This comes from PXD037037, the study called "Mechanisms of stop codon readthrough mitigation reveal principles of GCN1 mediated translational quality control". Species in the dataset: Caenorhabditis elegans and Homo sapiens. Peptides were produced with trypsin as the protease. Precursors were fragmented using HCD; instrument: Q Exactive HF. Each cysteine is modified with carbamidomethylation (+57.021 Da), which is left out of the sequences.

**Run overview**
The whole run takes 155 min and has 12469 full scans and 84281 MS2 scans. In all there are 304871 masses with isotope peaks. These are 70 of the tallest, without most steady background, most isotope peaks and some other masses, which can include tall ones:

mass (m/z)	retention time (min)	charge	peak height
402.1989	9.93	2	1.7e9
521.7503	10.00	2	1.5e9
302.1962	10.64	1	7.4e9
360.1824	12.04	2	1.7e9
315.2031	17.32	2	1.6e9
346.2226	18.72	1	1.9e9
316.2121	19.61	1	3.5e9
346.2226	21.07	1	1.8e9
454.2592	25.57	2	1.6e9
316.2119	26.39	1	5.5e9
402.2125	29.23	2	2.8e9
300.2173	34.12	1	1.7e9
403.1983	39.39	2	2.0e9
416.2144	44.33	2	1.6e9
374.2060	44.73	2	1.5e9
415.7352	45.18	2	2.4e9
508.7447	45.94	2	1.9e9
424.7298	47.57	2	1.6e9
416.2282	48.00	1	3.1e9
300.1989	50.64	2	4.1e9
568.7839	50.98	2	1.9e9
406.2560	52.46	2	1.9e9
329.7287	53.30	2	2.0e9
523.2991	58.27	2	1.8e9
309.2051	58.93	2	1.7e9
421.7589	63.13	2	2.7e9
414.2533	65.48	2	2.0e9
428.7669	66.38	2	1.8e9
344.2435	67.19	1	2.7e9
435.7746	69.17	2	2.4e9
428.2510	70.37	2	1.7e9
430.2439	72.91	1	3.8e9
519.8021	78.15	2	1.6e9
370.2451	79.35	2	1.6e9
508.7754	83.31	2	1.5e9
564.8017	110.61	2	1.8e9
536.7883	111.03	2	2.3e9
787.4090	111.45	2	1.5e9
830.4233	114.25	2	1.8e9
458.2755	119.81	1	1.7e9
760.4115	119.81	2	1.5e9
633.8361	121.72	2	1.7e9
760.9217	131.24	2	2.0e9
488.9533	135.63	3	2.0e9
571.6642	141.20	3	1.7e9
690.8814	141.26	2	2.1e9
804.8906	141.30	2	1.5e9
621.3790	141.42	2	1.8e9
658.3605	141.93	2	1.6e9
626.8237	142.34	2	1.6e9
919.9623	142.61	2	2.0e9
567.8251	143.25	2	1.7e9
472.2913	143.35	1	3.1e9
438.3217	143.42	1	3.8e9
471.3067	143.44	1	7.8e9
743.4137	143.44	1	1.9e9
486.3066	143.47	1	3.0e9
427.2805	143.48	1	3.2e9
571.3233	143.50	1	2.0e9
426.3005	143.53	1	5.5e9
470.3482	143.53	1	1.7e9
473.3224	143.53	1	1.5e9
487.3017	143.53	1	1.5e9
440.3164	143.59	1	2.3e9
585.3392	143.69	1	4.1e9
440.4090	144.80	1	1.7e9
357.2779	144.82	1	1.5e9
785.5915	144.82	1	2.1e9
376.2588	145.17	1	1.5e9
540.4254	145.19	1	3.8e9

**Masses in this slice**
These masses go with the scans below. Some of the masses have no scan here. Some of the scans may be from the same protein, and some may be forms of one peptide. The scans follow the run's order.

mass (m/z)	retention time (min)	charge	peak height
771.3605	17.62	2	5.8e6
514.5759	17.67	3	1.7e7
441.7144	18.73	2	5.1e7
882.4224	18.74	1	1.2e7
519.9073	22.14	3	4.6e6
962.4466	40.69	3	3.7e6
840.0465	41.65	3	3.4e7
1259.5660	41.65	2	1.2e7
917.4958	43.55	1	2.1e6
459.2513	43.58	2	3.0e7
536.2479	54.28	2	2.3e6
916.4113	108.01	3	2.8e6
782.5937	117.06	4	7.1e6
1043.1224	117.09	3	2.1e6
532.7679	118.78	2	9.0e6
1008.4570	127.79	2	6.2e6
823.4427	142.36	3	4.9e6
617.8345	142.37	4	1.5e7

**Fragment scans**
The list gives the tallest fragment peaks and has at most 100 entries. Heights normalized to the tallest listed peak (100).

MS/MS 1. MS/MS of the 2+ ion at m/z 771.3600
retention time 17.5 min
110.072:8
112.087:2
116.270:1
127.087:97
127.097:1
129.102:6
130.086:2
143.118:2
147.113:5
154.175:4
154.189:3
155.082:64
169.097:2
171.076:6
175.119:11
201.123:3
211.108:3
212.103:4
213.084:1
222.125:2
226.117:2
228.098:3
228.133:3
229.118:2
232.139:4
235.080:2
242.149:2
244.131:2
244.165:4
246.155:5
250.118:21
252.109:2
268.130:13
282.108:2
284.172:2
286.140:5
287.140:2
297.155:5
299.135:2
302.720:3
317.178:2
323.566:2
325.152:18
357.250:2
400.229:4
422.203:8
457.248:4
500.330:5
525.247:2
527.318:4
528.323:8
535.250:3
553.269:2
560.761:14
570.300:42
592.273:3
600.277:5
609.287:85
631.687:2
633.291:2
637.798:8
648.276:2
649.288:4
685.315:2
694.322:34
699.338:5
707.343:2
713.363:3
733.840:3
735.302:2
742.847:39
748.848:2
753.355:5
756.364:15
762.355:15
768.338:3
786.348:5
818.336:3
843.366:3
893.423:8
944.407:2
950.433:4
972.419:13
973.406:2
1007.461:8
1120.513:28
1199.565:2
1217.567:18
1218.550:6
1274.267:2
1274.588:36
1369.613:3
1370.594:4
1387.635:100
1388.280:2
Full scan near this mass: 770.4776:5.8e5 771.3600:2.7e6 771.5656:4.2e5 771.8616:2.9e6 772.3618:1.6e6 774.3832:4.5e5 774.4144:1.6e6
Top hit: GPP(+15.99)GPP(+15.99)GGHGEP(+15.99)GPAGR
Conf.: fairly confident, 90%
Peak labels:
  175.119 y1
  232.139 y2
  400.229 y4
  457.248 y5
  570.300 y6
  699.338 y7
  756.364 y8
  893.423 y9
  1007.461 y11
  1120.513 y12
  560.761 y12^2
  1217.567 y13
  609.287 y13^2
  1274.588 y14
  637.798 y14^2
  1387.635 y15
  694.322 y15^2
  742.847 y16^2
  155.082 b2
  268.130 b3
  325.152 b4
  422.203 b5
  535.250 b6
  592.273 b7
  649.288 b8
  786.348 b9
  972.419 b11
  553.269 y6-NH3
  1199.565 y13-H2O
  600.277 y13-H2O^2
  1369.613 y15-H2O
  685.315 y15-H2O^2
  733.840 y16-H2O^2
  250.118 b3-H2O
  768.338 b9-H2O
  127.087 a2
  297.155 a4
  762.355 precursor-H2O^2
  169.097 internal PA
  171.076 internal P(+15.99)G
  211.108 internal PP(+15.99)
  226.117 internal GPA
  228.098 internal P(+15.99)GG
  252.109 internal GGH
  110.072 imm. H
  112.087 imm. R-NH3

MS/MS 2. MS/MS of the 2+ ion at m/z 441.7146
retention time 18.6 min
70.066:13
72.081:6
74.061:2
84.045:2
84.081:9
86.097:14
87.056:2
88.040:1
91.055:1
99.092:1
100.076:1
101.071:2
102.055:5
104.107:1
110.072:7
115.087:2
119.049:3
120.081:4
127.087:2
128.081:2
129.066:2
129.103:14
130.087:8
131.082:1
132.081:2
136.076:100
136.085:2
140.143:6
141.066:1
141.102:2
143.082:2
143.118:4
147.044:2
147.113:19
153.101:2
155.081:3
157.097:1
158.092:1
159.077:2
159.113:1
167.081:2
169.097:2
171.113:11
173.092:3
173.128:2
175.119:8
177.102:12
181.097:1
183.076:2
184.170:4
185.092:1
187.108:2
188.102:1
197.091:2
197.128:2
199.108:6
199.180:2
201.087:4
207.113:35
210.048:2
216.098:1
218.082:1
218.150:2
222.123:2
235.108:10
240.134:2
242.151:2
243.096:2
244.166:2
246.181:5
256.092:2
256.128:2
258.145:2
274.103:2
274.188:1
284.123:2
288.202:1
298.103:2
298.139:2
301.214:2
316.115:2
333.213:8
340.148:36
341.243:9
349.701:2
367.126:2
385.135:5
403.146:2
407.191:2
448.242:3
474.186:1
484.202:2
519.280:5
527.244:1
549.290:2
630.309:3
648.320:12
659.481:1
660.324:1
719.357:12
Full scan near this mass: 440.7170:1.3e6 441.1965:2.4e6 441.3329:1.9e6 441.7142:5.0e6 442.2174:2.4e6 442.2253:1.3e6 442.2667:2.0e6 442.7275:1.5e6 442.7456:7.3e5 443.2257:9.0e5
Top hit: YAEADSVK
Conf.: confident, 99%
Peak labels:
  147.113 y1
  246.181 y2
  333.213 y3
  448.242 y4
  519.280 y5
  648.320 y6
  719.357 y7
  235.108 b2
  129.103 y1-H2O
  130.087 y1-NH3
  630.309 y6-H2O
  207.113 a2
  159.113 internal SV-CO
  169.097 internal SV-H2O
  173.092 internal AE-CO
  183.076 internal AE-H2O
  187.108 internal SV
  201.087 internal AE
  256.092 internal ADS-H2O
  274.103 internal ADS
  298.103 internal EAD-H2O
  316.115 internal EAD
  403.146 internal EADS
  72.081 imm. V
  84.045 imm. E-H2O
  84.081 imm. K-NH3
  88.040 imm. D
  102.055 imm. E
  136.076 imm. Y

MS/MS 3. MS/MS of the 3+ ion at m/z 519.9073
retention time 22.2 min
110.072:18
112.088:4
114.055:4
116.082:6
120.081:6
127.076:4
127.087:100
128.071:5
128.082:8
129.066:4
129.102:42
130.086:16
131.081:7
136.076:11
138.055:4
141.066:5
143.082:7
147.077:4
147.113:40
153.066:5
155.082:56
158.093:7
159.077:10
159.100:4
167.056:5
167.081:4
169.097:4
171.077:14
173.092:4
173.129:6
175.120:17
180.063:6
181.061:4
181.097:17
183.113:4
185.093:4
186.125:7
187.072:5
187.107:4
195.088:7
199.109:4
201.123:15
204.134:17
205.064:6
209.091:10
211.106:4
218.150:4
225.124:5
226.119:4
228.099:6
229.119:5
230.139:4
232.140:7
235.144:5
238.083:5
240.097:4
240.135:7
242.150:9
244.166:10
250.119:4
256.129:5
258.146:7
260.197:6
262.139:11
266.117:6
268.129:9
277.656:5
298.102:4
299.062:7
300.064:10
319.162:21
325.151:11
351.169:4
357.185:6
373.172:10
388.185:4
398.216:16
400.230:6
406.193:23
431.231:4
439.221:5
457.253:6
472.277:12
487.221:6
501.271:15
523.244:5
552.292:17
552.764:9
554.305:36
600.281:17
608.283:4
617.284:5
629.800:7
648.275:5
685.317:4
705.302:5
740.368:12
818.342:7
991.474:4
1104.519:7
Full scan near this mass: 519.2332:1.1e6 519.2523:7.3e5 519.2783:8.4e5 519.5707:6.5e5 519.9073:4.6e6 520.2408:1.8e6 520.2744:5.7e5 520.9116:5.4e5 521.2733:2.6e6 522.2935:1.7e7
Compared with scan 1, this peptide measures about 15.99 Da heavier. Recurring here: that scan's y1, y2, y4 and y5. Shifted by that mass: that scan's b2 to 171.077.
Top hit: GP(+15.99)P(+15.99)GP(+15.99)P(+15.99)GGHGEPGPAGR
Conf.: leaning, 65%
Not ruled out: something unlisted (doubtful, 35%)
Peak labels:
  175.120 y1
  232.140 y2
  400.230 y4
  457.253 y5
  554.305 y6
  277.656 y6^2
  740.368 y8
  439.221 y9^2
  991.474 y11
  1104.519 y12
  552.764 y12^2
  171.077 b2
  818.342 b9
  158.093 y1-NH3
  600.281 y13-H2O^2
  685.317 y15-H2O^2
  153.066 b2-H2O
  266.117 b3-H2O
  143.082 a2
  256.129 a3
  226.119 internal GPA
  228.099 internal P(+15.99)GG
  110.072 imm. H
  112.088 imm. R-NH3

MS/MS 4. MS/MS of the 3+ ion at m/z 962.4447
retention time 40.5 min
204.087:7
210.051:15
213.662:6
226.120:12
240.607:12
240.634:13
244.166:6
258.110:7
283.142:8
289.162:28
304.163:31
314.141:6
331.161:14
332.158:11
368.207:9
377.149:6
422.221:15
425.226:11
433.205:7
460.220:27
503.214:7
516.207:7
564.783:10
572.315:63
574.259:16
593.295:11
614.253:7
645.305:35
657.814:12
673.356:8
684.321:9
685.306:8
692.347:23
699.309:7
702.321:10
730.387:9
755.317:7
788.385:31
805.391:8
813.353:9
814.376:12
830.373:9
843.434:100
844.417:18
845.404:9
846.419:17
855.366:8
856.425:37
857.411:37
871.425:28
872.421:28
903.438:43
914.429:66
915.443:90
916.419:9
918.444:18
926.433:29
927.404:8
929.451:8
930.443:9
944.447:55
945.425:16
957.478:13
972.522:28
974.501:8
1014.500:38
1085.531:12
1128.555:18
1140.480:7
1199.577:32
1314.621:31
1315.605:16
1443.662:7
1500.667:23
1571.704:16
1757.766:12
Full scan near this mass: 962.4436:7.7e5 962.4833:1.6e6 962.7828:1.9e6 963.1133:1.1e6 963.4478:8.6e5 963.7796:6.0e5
Top hit: GGPRGPP(+15.99)GPGGPQGEAGEDGGAGNP(+15.99)GTP(+15.99)GQVR
Conf.: leaning, 65%
Not ruled out: something unlisted (doubtful, 35%)
Peak labels:
  572.315 y5
  673.356 y6
  730.387 y7
  843.434 y8
  422.221 y8^2
  957.478 y9
  1014.500 y10
  1085.531 y11
  1199.577 y13
  1443.662 y15
  1500.667 y16
  1757.766 y19
  368.207 b4
  425.226 b5
  692.347 b8
  846.419 b10
  903.438 b11
  1128.555 b13
  564.783 b13^2
  593.295 b14^2
  1314.621 b15
  657.814 b15^2
  1571.704 b18
  684.321 b16-H2O^2
  927.404 b22-H2O^2
  258.110 internal GEA
  283.142 internal GPQ

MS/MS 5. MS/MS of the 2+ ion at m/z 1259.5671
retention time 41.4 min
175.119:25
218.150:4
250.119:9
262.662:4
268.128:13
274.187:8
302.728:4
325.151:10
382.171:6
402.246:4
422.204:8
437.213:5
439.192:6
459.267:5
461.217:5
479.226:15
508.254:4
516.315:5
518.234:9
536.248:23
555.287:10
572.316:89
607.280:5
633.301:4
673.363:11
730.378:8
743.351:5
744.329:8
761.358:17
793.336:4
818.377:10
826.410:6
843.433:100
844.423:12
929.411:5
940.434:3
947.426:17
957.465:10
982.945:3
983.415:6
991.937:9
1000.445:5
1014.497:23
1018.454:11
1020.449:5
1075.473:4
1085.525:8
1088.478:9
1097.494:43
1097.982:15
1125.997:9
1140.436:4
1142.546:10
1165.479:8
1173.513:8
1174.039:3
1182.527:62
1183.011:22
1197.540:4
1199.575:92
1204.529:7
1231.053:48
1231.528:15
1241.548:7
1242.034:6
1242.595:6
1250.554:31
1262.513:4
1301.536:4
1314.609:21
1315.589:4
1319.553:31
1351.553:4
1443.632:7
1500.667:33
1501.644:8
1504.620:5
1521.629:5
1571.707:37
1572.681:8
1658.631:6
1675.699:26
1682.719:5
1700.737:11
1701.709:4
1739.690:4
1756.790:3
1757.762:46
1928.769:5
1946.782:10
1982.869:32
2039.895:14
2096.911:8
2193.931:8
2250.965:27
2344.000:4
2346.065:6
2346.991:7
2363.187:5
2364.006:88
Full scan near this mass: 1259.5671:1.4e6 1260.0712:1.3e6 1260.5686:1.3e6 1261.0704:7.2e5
Top hit: GPP(+15.99)GPGGPQGEAGEDGGAGNP(+15.99)GTP(+15.99)GQVR
Conf.: fairly confident, 90%
Peak labels:
  175.119 y1
  274.187 y2
  402.246 y3
  459.267 y4
  572.316 y5
  673.363 y6
  730.378 y7
  843.433 y8
  957.465 y9
  1014.497 y10
  1085.525 y11
  1142.546 y12
  1199.575 y13
  1314.609 y14
  1443.632 y15
  1500.667 y16
  1571.707 y17
  1700.737 y18
  1757.762 y19
  1982.869 y21
  991.937 y21^2
  2039.895 y22
  1020.449 y22^2
  2096.911 y23
  1097.494 y24^2
  2250.965 y25
  1125.997 y25^2
  2364.006 y26
  1182.527 y26^2
  1231.053 y27^2
  268.128 b3
  325.151 b4
  422.204 b5
  479.226 b6
  536.248 b7
  633.301 b8
  761.358 b9
  818.377 b10
  947.426 b11
  1018.454 b12
  1075.473 b13
  1204.529 b14
  1319.553 b15
  1504.620 b18
  1675.699 b20
  1946.782 b23
  2344.000 b27
  555.287 y5-NH3
  826.410 y8-NH3
  940.434 y9-NH3
  1682.719 y18-H2O
  982.945 y21-H2O^2
  983.415 y21-NH3^2
  1088.478 y24-H2O^2
  2346.065 y26-H2O
  2346.991 y26-NH3
  1173.513 y26-H2O^2
  250.119 b3-H2O
  461.217 b6-H2O
  518.234 b7-H2O
  743.351 b9-H2O
  744.329 b9-NH3
  929.411 b11-H2O
  1000.445 b12-H2O
  1301.536 b15-H2O
  1928.769 b23-H2O
  508.254 a7
  1250.554 precursor-H2O^2
  382.171 internal P(+15.99)GPGG
  437.213 internal PGGPQ

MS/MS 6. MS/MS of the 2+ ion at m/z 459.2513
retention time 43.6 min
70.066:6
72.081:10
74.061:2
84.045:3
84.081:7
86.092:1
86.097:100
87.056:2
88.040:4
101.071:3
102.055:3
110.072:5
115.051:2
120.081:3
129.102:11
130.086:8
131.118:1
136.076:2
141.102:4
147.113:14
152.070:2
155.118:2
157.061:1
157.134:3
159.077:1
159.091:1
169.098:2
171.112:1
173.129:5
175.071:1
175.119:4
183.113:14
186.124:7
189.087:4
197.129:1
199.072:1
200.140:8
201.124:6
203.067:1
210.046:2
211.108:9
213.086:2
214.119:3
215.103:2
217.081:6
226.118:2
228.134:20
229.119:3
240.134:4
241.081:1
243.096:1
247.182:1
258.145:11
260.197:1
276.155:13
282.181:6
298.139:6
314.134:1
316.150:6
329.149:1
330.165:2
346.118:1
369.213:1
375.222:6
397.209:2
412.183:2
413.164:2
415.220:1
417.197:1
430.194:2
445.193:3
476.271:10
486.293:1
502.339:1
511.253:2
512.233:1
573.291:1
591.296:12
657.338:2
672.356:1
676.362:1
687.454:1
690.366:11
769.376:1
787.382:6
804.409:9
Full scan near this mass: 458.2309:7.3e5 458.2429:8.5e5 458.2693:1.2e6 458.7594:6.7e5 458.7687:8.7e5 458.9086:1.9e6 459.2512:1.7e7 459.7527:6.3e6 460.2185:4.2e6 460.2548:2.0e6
Top hit: LNVDTVEK
Conf.: confident, 99%
Peak labels:
  147.113 y1
  276.155 y2
  375.222 y3
  476.271 y4
  591.296 y5
  690.366 y6
  804.409 y7
  228.134 b2
  129.102 y1-H2O
  130.086 y1-NH3
  258.145 y2-H2O
  573.291 y5-H2O
  672.356 y6-H2O
  787.382 y7-NH3
  211.108 b2-NH3
  200.140 a2
  173.129 internal TV-CO
  183.113 internal TV-H2O
  186.124 internal NV-CO
  189.087 internal DT-CO
  199.072 internal DT-H2O
  201.124 internal TV
  214.119 internal NV
  215.103 internal VD
  217.081 internal DT
  229.119 internal VE
  298.139 internal VDT-H2O
  316.150 internal VDT
  330.165 internal TVE
  415.220 internal VDTV
  430.194 internal NVDT
  445.193 internal DTVE
  72.081 imm. V
  74.061 imm. T
  84.045 imm. E-H2O
  84.081 imm. K-NH3
  86.097 imm. L/I
  87.056 imm. N
  88.040 imm. D
  102.055 imm. E

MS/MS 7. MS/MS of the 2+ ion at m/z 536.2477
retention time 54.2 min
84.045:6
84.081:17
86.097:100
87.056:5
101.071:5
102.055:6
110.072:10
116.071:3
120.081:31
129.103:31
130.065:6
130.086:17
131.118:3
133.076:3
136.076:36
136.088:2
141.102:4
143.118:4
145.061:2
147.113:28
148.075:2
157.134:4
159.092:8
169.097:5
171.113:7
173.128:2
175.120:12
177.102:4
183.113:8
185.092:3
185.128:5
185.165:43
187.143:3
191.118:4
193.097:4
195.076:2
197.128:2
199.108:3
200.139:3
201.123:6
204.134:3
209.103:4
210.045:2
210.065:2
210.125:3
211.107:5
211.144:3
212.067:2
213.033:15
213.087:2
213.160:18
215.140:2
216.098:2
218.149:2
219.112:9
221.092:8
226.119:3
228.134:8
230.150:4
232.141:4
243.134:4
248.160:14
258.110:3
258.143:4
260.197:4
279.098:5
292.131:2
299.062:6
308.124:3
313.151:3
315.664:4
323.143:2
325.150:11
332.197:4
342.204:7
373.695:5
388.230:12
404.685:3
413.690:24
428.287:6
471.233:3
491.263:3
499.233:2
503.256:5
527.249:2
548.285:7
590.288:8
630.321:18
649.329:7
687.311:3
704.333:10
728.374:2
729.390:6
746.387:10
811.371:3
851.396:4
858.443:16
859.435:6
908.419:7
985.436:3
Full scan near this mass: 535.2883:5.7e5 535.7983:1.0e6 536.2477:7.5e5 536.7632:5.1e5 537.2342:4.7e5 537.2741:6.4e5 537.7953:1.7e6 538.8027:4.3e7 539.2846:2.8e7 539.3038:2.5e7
Top hit: YGFNSDGVGR
Conf.: confident, 99%
Peak labels:
  175.120 y1
  232.141 y2
  388.230 y4
  503.256 y5
  590.288 y6
  704.333 y7
  851.396 y8
  908.419 y9
  221.092 b2
  687.311 y7-NH3
  193.097 a2
  87.056 imm. N
  120.081 imm. F
  136.076 imm. Y

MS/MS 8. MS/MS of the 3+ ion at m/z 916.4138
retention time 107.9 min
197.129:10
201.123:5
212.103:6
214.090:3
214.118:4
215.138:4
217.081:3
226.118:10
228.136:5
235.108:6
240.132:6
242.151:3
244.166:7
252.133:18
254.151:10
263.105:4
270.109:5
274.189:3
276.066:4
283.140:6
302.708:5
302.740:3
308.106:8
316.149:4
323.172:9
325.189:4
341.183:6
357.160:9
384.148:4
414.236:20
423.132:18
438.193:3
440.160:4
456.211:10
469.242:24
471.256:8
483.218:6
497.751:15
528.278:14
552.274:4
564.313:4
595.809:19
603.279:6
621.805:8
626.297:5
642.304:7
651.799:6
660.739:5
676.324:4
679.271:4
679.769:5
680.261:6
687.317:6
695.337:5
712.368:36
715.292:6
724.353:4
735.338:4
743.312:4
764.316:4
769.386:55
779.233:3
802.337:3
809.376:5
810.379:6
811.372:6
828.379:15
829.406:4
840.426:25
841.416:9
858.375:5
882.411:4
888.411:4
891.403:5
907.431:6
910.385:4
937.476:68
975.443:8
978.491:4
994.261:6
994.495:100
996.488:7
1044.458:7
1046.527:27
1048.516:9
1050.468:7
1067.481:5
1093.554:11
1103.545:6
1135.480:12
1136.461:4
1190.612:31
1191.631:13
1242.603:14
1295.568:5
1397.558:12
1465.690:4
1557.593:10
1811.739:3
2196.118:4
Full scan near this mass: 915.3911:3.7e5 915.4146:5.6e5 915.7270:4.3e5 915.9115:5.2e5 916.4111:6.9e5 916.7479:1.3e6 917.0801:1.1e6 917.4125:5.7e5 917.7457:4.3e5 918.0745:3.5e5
Top hit: DEKPTAADFCFDCPVGPAGP(+15.99)AGGP(+15.99)GPK
Conf.: leaning, 70%
Not ruled out: something unlisted (doubtful, 30%)
Peak labels:
  244.166 y2
  414.236 y4
  471.256 y5
  528.278 y6
  712.368 y8
  769.386 y9
  840.426 y10
  937.476 y11
  469.242 y11^2
  994.495 y12
  497.751 y12^2
  1093.554 y13
  1190.612 y14
  595.809 y14^2
  1465.690 y16
  642.304 b6
  828.379 b8
  975.443 b9
  1135.480 b10
  1397.558 b12
  1557.593 b13
  1044.458 y21-H2O^2
  695.337 b7-H2O
  217.081 a2
  197.129 internal PV
  226.118 internal GPA
  235.108 internal DF-CO
  254.151 internal PVG
  263.105 internal DF
  276.066 internal DC
  283.140 internal GPAG
  308.106 internal FC
  325.189 internal VGPA
  341.183 internal PTAA
  357.160 internal CPV
  423.132 internal DFC
  456.211 internal PTAAD
  603.279 internal PTAADF

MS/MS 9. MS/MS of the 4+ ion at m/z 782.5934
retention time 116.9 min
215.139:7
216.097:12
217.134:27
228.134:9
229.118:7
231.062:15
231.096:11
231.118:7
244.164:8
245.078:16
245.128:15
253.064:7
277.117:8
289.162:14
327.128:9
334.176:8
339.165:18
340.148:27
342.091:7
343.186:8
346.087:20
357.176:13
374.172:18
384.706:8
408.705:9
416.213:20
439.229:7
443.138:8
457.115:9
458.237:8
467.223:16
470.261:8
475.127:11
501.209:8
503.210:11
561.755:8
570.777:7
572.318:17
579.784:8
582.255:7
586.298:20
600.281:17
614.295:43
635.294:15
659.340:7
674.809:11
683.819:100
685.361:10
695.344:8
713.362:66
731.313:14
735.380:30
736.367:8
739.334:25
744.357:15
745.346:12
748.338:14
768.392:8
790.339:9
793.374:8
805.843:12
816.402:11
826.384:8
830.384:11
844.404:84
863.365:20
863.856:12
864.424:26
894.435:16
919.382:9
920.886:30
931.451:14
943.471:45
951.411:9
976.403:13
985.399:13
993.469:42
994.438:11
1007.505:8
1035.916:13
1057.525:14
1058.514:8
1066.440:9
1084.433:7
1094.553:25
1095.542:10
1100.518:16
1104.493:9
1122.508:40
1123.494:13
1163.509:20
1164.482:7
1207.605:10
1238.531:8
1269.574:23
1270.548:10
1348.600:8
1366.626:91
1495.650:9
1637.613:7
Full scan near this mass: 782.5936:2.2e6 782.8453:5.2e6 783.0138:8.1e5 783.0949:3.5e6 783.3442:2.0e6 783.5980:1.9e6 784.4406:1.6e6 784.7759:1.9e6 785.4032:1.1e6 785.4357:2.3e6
Top hit: LSEHFVMVNTEDDDEPFEEEYRPDGK
Conf.: confident, 99%
Peak labels:
  416.213 y4
  572.318 y5
  735.380 y6
  864.424 y7
  993.469 y8
  1122.508 y9
  561.755 y9^2
  1269.574 y10
  635.294 y10^2
  1366.626 y11
  683.819 y11^2
  1495.650 y12
  748.338 y12^2
  805.843 y13^2
  863.365 y14^2
  920.886 y15^2
  985.399 y16^2
  1035.916 y17^2
  976.403 y24^3
  467.223 b4
  614.295 b5
  713.362 b6
  844.404 b7
  943.471 b8
  1057.525 b9
  579.784 b10^2
  1104.493 y9-H2O
  1348.600 y11-H2O
  674.809 y11-H2O^2
  739.334 y12-H2O^2
  1084.433 y18-NH3^2
  695.344 b6-H2O
  826.384 b7-H2O
  570.777 b10-H2O^2
  439.229 a4
  586.298 a5
  816.402 a7
  216.097 internal NT
  217.134 internal PF-CO
  231.062 internal DD
  231.096 internal TE
  231.118 internal VM
  245.078 internal ED
  245.128 internal PF
  277.117 internal FE
  346.087 internal DDD
  374.172 internal EPF
  501.209 internal SEHF

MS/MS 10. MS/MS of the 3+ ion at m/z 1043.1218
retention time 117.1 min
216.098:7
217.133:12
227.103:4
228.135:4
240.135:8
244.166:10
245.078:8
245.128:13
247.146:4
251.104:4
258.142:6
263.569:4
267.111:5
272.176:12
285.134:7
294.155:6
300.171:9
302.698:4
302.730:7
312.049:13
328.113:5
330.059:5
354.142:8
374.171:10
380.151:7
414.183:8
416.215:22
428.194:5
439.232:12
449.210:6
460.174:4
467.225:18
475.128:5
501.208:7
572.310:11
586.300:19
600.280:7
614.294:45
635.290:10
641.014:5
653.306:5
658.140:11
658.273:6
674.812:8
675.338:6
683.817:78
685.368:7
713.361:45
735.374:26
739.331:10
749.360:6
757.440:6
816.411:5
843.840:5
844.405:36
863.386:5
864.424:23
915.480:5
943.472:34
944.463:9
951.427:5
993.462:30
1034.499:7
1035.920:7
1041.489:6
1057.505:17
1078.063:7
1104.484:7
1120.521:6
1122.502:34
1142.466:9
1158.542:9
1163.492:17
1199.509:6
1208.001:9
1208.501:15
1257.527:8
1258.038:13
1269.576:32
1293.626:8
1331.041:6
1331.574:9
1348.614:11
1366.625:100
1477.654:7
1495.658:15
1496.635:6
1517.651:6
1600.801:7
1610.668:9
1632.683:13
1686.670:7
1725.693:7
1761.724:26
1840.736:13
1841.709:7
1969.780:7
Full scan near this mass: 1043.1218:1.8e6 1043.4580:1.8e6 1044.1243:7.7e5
The same neutral mass as scan 9, at another charge and at about the same time. Recurring here: that scan's y8, y9, y10, y10^2, y11, y11^2, y12 and y17^2.
Top hit: LSEHFVMVNTEDDDEPFEEEYRPDGK
Conf.: confident, 99%
Peak labels:
  416.215 y4
  572.310 y5
  735.374 y6
  864.424 y7
  993.462 y8
  1122.502 y9
  1269.576 y10
  635.290 y10^2
  1366.625 y11
  683.817 y11^2
  1495.658 y12
  1610.668 y13
  1725.693 y14
  1840.736 y15
  1969.780 y16
  1035.920 y17^2
  1142.466 y19^2
  1208.001 y20^2
  1257.527 y21^2
  467.225 b4
  614.294 b5
  713.361 b6
  844.405 b7
  943.472 b8
  1057.505 b9
  1158.542 b10
  1517.651 b13
  1632.683 b14
  1761.724 b15
  1104.484 y9-H2O
  1348.614 y11-H2O
  674.812 y11-H2O^2
  1477.654 y12-H2O
  739.331 y12-H2O^2
  1199.509 y20-NH3^2
  449.210 b4-H2O
  439.232 a4
  586.300 a5
  685.368 a6
  816.411 a7
  216.098 internal NT
  217.133 internal PF-CO
  227.103 internal EP
  245.078 internal ED
  245.128 internal PF
  247.146 internal FV
  267.111 internal EH
  285.134 internal HF
  354.142 internal SEH
  374.171 internal EPF
  475.128 internal EDDD
  501.208 internal SEHF
  1208.501 y20^2 M+1
  1258.038 y21^2 M+1

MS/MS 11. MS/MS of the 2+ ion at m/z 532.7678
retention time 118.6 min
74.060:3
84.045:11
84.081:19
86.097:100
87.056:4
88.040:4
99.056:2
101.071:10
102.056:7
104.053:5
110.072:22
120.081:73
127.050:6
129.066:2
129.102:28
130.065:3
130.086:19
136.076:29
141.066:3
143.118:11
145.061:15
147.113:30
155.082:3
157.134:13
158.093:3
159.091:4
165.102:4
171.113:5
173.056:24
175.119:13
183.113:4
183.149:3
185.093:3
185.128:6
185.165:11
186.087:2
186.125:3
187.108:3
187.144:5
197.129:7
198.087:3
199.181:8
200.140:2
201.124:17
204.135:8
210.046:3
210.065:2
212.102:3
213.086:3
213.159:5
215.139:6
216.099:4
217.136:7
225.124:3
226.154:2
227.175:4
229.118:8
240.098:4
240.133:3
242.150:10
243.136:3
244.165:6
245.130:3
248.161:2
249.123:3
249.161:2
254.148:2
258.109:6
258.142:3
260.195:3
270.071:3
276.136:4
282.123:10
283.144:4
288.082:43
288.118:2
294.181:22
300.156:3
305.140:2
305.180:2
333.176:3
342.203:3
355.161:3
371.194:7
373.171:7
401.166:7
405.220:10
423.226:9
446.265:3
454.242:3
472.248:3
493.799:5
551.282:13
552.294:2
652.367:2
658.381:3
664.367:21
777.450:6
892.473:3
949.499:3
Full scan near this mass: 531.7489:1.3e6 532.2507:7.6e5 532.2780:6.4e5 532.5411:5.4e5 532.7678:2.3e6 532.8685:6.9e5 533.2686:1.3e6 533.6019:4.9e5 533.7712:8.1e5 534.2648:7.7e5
Top hit: N(+0.98)GDLLQEFK
Conf.: confident, 99%
Peak labels:
  147.113 y1
  294.181 y2
  423.226 y3
  551.282 y4
  664.367 y5
  777.450 y6
  892.473 y7
  949.499 y8
  173.056 b2
  288.082 b3
  401.166 b4
  129.102 y1-H2O
  130.086 y1-NH3
  270.071 b3-H2O
  88.040 a1
  145.061 a2
  373.171 a4
  199.181 internal LL-CO
  201.124 internal DL-CO
  227.175 internal LL
  229.118 internal DL
  240.098 internal QE-H2O
  242.150 internal LQ
  258.109 internal QE
  342.203 internal DLL
  371.194 internal LQE
  84.045 imm. E-H2O
  84.081 imm. K-NH3
  86.097 imm. L/I
  101.071 imm. Q
  102.056 imm. E
  120.081 imm. F

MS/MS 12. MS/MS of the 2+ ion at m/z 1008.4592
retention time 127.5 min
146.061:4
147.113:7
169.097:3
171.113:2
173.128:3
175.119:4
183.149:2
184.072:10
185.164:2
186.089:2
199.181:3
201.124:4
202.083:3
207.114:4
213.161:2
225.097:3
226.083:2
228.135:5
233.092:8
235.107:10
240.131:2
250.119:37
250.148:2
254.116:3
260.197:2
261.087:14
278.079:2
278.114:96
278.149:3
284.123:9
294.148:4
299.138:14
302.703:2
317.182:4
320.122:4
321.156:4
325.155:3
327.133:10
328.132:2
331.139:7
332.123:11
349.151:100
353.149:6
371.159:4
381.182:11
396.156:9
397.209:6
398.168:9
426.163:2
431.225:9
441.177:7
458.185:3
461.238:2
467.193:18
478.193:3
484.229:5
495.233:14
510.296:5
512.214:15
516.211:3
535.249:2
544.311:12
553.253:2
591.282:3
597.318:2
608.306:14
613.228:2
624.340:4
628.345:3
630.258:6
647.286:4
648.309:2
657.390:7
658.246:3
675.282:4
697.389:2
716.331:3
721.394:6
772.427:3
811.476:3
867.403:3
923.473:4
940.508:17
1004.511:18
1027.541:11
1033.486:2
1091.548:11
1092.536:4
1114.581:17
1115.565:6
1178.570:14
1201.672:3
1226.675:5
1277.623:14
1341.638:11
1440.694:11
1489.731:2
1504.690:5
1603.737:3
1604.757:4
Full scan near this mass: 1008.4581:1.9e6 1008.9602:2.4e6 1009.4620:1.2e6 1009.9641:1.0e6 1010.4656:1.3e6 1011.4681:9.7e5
Top hit: NYAYYYSSPADILNSM(+15.99)K
Conf.: confident, 99%
Peak labels:
  147.113 y1
  294.148 y2
  381.182 y3
  608.306 y5
  721.394 y6
  1004.511 y9
  1091.548 y10
  1178.570 y11
  1341.638 y12
  1504.690 y13
  278.114 b2
  349.151 b3
  512.214 b4
  675.282 b5
  317.182 y3-CH4SO
  431.225 y4-CH4SO
  478.193 y4-NH3
  544.311 y5-CH4SO
  591.282 y5-NH3
  657.390 y6-CH4SO
  940.508 y9-CH4SO
  1027.541 y10-CH4SO
  1114.581 y11-CH4SO
  1440.694 y13-CH4SO
  261.087 b2-NH3
  331.139 b3-H2O
  332.123 b3-NH3
  658.246 b5-NH3
  250.119 a2
  321.156 a3
  647.286 a5
  169.097 internal PA
  184.072 internal NS-H2O
  202.083 internal NS
  207.114 internal YA-CO
  228.135 internal LN
  235.107 internal YA
  284.123 internal PAD
  299.138 internal YY-CO
  327.133 internal YY
  371.159 internal SPAD
  397.209 internal PADI
  398.168 internal YAY
  510.296 internal PADIL
  624.340 internal PADILN

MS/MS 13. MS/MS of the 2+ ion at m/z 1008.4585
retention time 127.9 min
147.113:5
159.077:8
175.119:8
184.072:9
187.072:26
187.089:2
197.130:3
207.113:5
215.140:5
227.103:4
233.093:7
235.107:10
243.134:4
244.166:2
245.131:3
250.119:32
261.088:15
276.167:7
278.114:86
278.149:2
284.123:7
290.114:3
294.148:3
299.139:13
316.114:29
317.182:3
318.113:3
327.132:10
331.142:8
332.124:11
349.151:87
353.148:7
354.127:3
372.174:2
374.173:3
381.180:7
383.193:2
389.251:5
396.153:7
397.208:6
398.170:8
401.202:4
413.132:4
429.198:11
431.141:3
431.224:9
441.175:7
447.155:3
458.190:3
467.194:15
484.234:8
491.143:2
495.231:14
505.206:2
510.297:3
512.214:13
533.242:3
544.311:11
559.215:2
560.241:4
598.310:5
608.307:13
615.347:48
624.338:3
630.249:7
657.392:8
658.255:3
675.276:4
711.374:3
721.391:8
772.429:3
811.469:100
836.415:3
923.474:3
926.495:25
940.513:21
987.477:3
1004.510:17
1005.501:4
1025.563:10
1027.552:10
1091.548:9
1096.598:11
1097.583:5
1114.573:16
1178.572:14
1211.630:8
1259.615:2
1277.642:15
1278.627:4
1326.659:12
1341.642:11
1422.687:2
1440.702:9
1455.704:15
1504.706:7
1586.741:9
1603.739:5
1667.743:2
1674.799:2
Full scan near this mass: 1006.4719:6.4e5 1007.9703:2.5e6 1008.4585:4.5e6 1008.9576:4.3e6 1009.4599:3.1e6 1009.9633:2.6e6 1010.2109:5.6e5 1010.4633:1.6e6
The same precursor as scan 12 and at about the same time. Shared peaks include that scan's y3, y5, y6, y9, y10, y11, y12 and y13.
Top hit: NYAYYYSSPADILNSM(+15.99)K
Conf.: confident, 99%
Peak labels:
  147.113 y1
  294.148 y2
  381.180 y3
  608.307 y5
  721.391 y6
  836.415 y7
  1004.510 y9
  1091.548 y10
  1178.572 y11
  1341.642 y12
  1504.706 y13
  278.114 b2
  349.151 b3
  512.214 b4
  675.276 b5
  317.182 y3-CH4SO
  431.224 y4-CH4SO
  544.311 y5-CH4SO
  657.392 y6-CH4SO
  940.513 y9-CH4SO
  987.477 y9-NH3
  1114.573 y11-CH4SO
  1277.642 y12-CH4SO
  1440.702 y13-CH4SO
  1674.799 y15-CH4SO
  261.088 b2-NH3
  331.142 b3-H2O
  332.124 b3-NH3
  658.255 b5-NH3
  250.119 a2
  284.123 internal PAD
  397.208 internal PADI
  398.170 internal YAY
  624.338 internal PADILN

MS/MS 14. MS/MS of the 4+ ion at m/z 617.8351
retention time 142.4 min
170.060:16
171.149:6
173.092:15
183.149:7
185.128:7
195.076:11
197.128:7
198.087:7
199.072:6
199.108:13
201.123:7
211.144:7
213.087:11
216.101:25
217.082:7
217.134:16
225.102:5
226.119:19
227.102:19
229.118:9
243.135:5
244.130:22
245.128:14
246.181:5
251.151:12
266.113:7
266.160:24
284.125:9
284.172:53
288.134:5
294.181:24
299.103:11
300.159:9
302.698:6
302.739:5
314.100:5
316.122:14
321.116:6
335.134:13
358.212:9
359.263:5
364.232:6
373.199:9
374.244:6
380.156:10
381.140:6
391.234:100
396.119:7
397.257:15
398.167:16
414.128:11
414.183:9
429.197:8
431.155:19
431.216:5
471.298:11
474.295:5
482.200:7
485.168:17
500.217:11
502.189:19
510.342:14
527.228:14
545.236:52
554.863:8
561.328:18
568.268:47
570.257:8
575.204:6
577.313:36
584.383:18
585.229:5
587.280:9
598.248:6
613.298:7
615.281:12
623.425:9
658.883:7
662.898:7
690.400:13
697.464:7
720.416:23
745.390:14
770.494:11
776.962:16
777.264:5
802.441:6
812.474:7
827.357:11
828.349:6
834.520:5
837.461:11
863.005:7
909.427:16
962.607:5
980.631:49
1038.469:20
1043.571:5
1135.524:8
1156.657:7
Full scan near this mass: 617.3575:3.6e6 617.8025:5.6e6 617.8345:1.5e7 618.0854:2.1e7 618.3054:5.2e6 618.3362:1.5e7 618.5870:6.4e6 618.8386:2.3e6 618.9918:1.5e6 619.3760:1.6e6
Top hit: WEDAIETALDTDKPIFLLIHK
Conf.: confident, 99%
Peak labels:
  284.172 y2
  397.257 y3
  510.342 y4
  623.425 y5
  770.494 y6
  980.631 y8
  554.863 y9^2
  662.898 y11^2
  720.416 y12^2
  776.962 y13^2
  812.474 y14^2
  863.005 y15^2
  431.155 b3
  502.189 b4
  615.281 b5
  266.160 y2-H2O
  827.357 b7-H2O
  288.134 a2
  587.280 a5
  300.159 internal DAI
  358.212 internal PIF
  364.232 internal LIH
  374.244 internal IFL
  429.197 internal EDAI
  471.298 internal PIFL
  584.383 internal PIFLL
  697.464 internal PIFLLI

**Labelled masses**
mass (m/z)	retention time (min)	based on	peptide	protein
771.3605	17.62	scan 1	GPP(+15.99)GPP(+15.99)GGHGEP(+15.99)GPAGR	col-20
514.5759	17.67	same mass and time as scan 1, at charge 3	GPP(+15.99)GPP(+15.99)GGHGEP(+15.99)GPAGR	col-20
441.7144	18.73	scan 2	YAEADSVK	col-20
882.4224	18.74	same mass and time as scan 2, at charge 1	YAEADSVK	col-20
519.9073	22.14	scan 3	GP(+15.99)P(+15.99)GP(+15.99)P(+15.99)GGHGEPGPAGR (uncertain)	col-20, if the peptide is right
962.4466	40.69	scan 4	GGPRGPP(+15.99)GPGGPQGEAGEDGGAGNP(+15.99)GTP(+15.99)GQVR (uncertain)	col-20, if the peptide is right
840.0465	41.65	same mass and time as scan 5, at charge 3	GPP(+15.99)GPGGPQGEAGEDGGAGNP(+15.99)GTP(+15.99)GQVR	col-20
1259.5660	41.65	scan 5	GPP(+15.99)GPGGPQGEAGEDGGAGNP(+15.99)GTP(+15.99)GQVR	col-20
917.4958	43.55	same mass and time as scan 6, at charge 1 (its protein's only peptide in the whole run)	LNVDTVEK	C53H9.3 (rests on one peptide)
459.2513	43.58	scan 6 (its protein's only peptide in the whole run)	LNVDTVEK	C53H9.3 (rests on one peptide)
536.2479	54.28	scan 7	YGFNSDGVGR	dhod-1
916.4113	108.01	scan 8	DEKPTAADFCFDCPVGPAGP(+15.99)AGGP(+15.99)GPK (uncertain)	col-20, if the peptide is right
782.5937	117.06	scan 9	LSEHFVMVNTEDDDEPFEEEYRPDGK	txdc-12.1
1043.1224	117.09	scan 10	LSEHFVMVNTEDDDEPFEEEYRPDGK	txdc-12.1
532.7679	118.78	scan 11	N(+0.98)GDLLQEFK	txdc-12.1
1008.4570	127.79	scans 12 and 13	NYAYYYSSPADILNSM(+15.99)K	txdc-12.1
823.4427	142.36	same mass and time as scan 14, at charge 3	WEDAIETALDTDKPIFLLIHK	txdc-12.1
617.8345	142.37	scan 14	WEDAIETALDTDKPIFLLIHK	txdc-12.1

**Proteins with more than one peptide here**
- Scans 1, 2 and 5: 3 peptides of Nematode cuticle collagen N-terminal domain-containing protein (col-20, P91249). These scans cover residues 9-16, 159-175 and 180-207 of its 288 residues. Scans 3, 4 and 8 may belong here too.
- Scans 9, 10, 11, 12, 13 and 14: 4 peptides of Thioredoxin domain-containing protein (txdc-12.1, Q9NA78). These scans cover residues 42-62, 87-112, 123-131 and 139-155 of its 186 residues.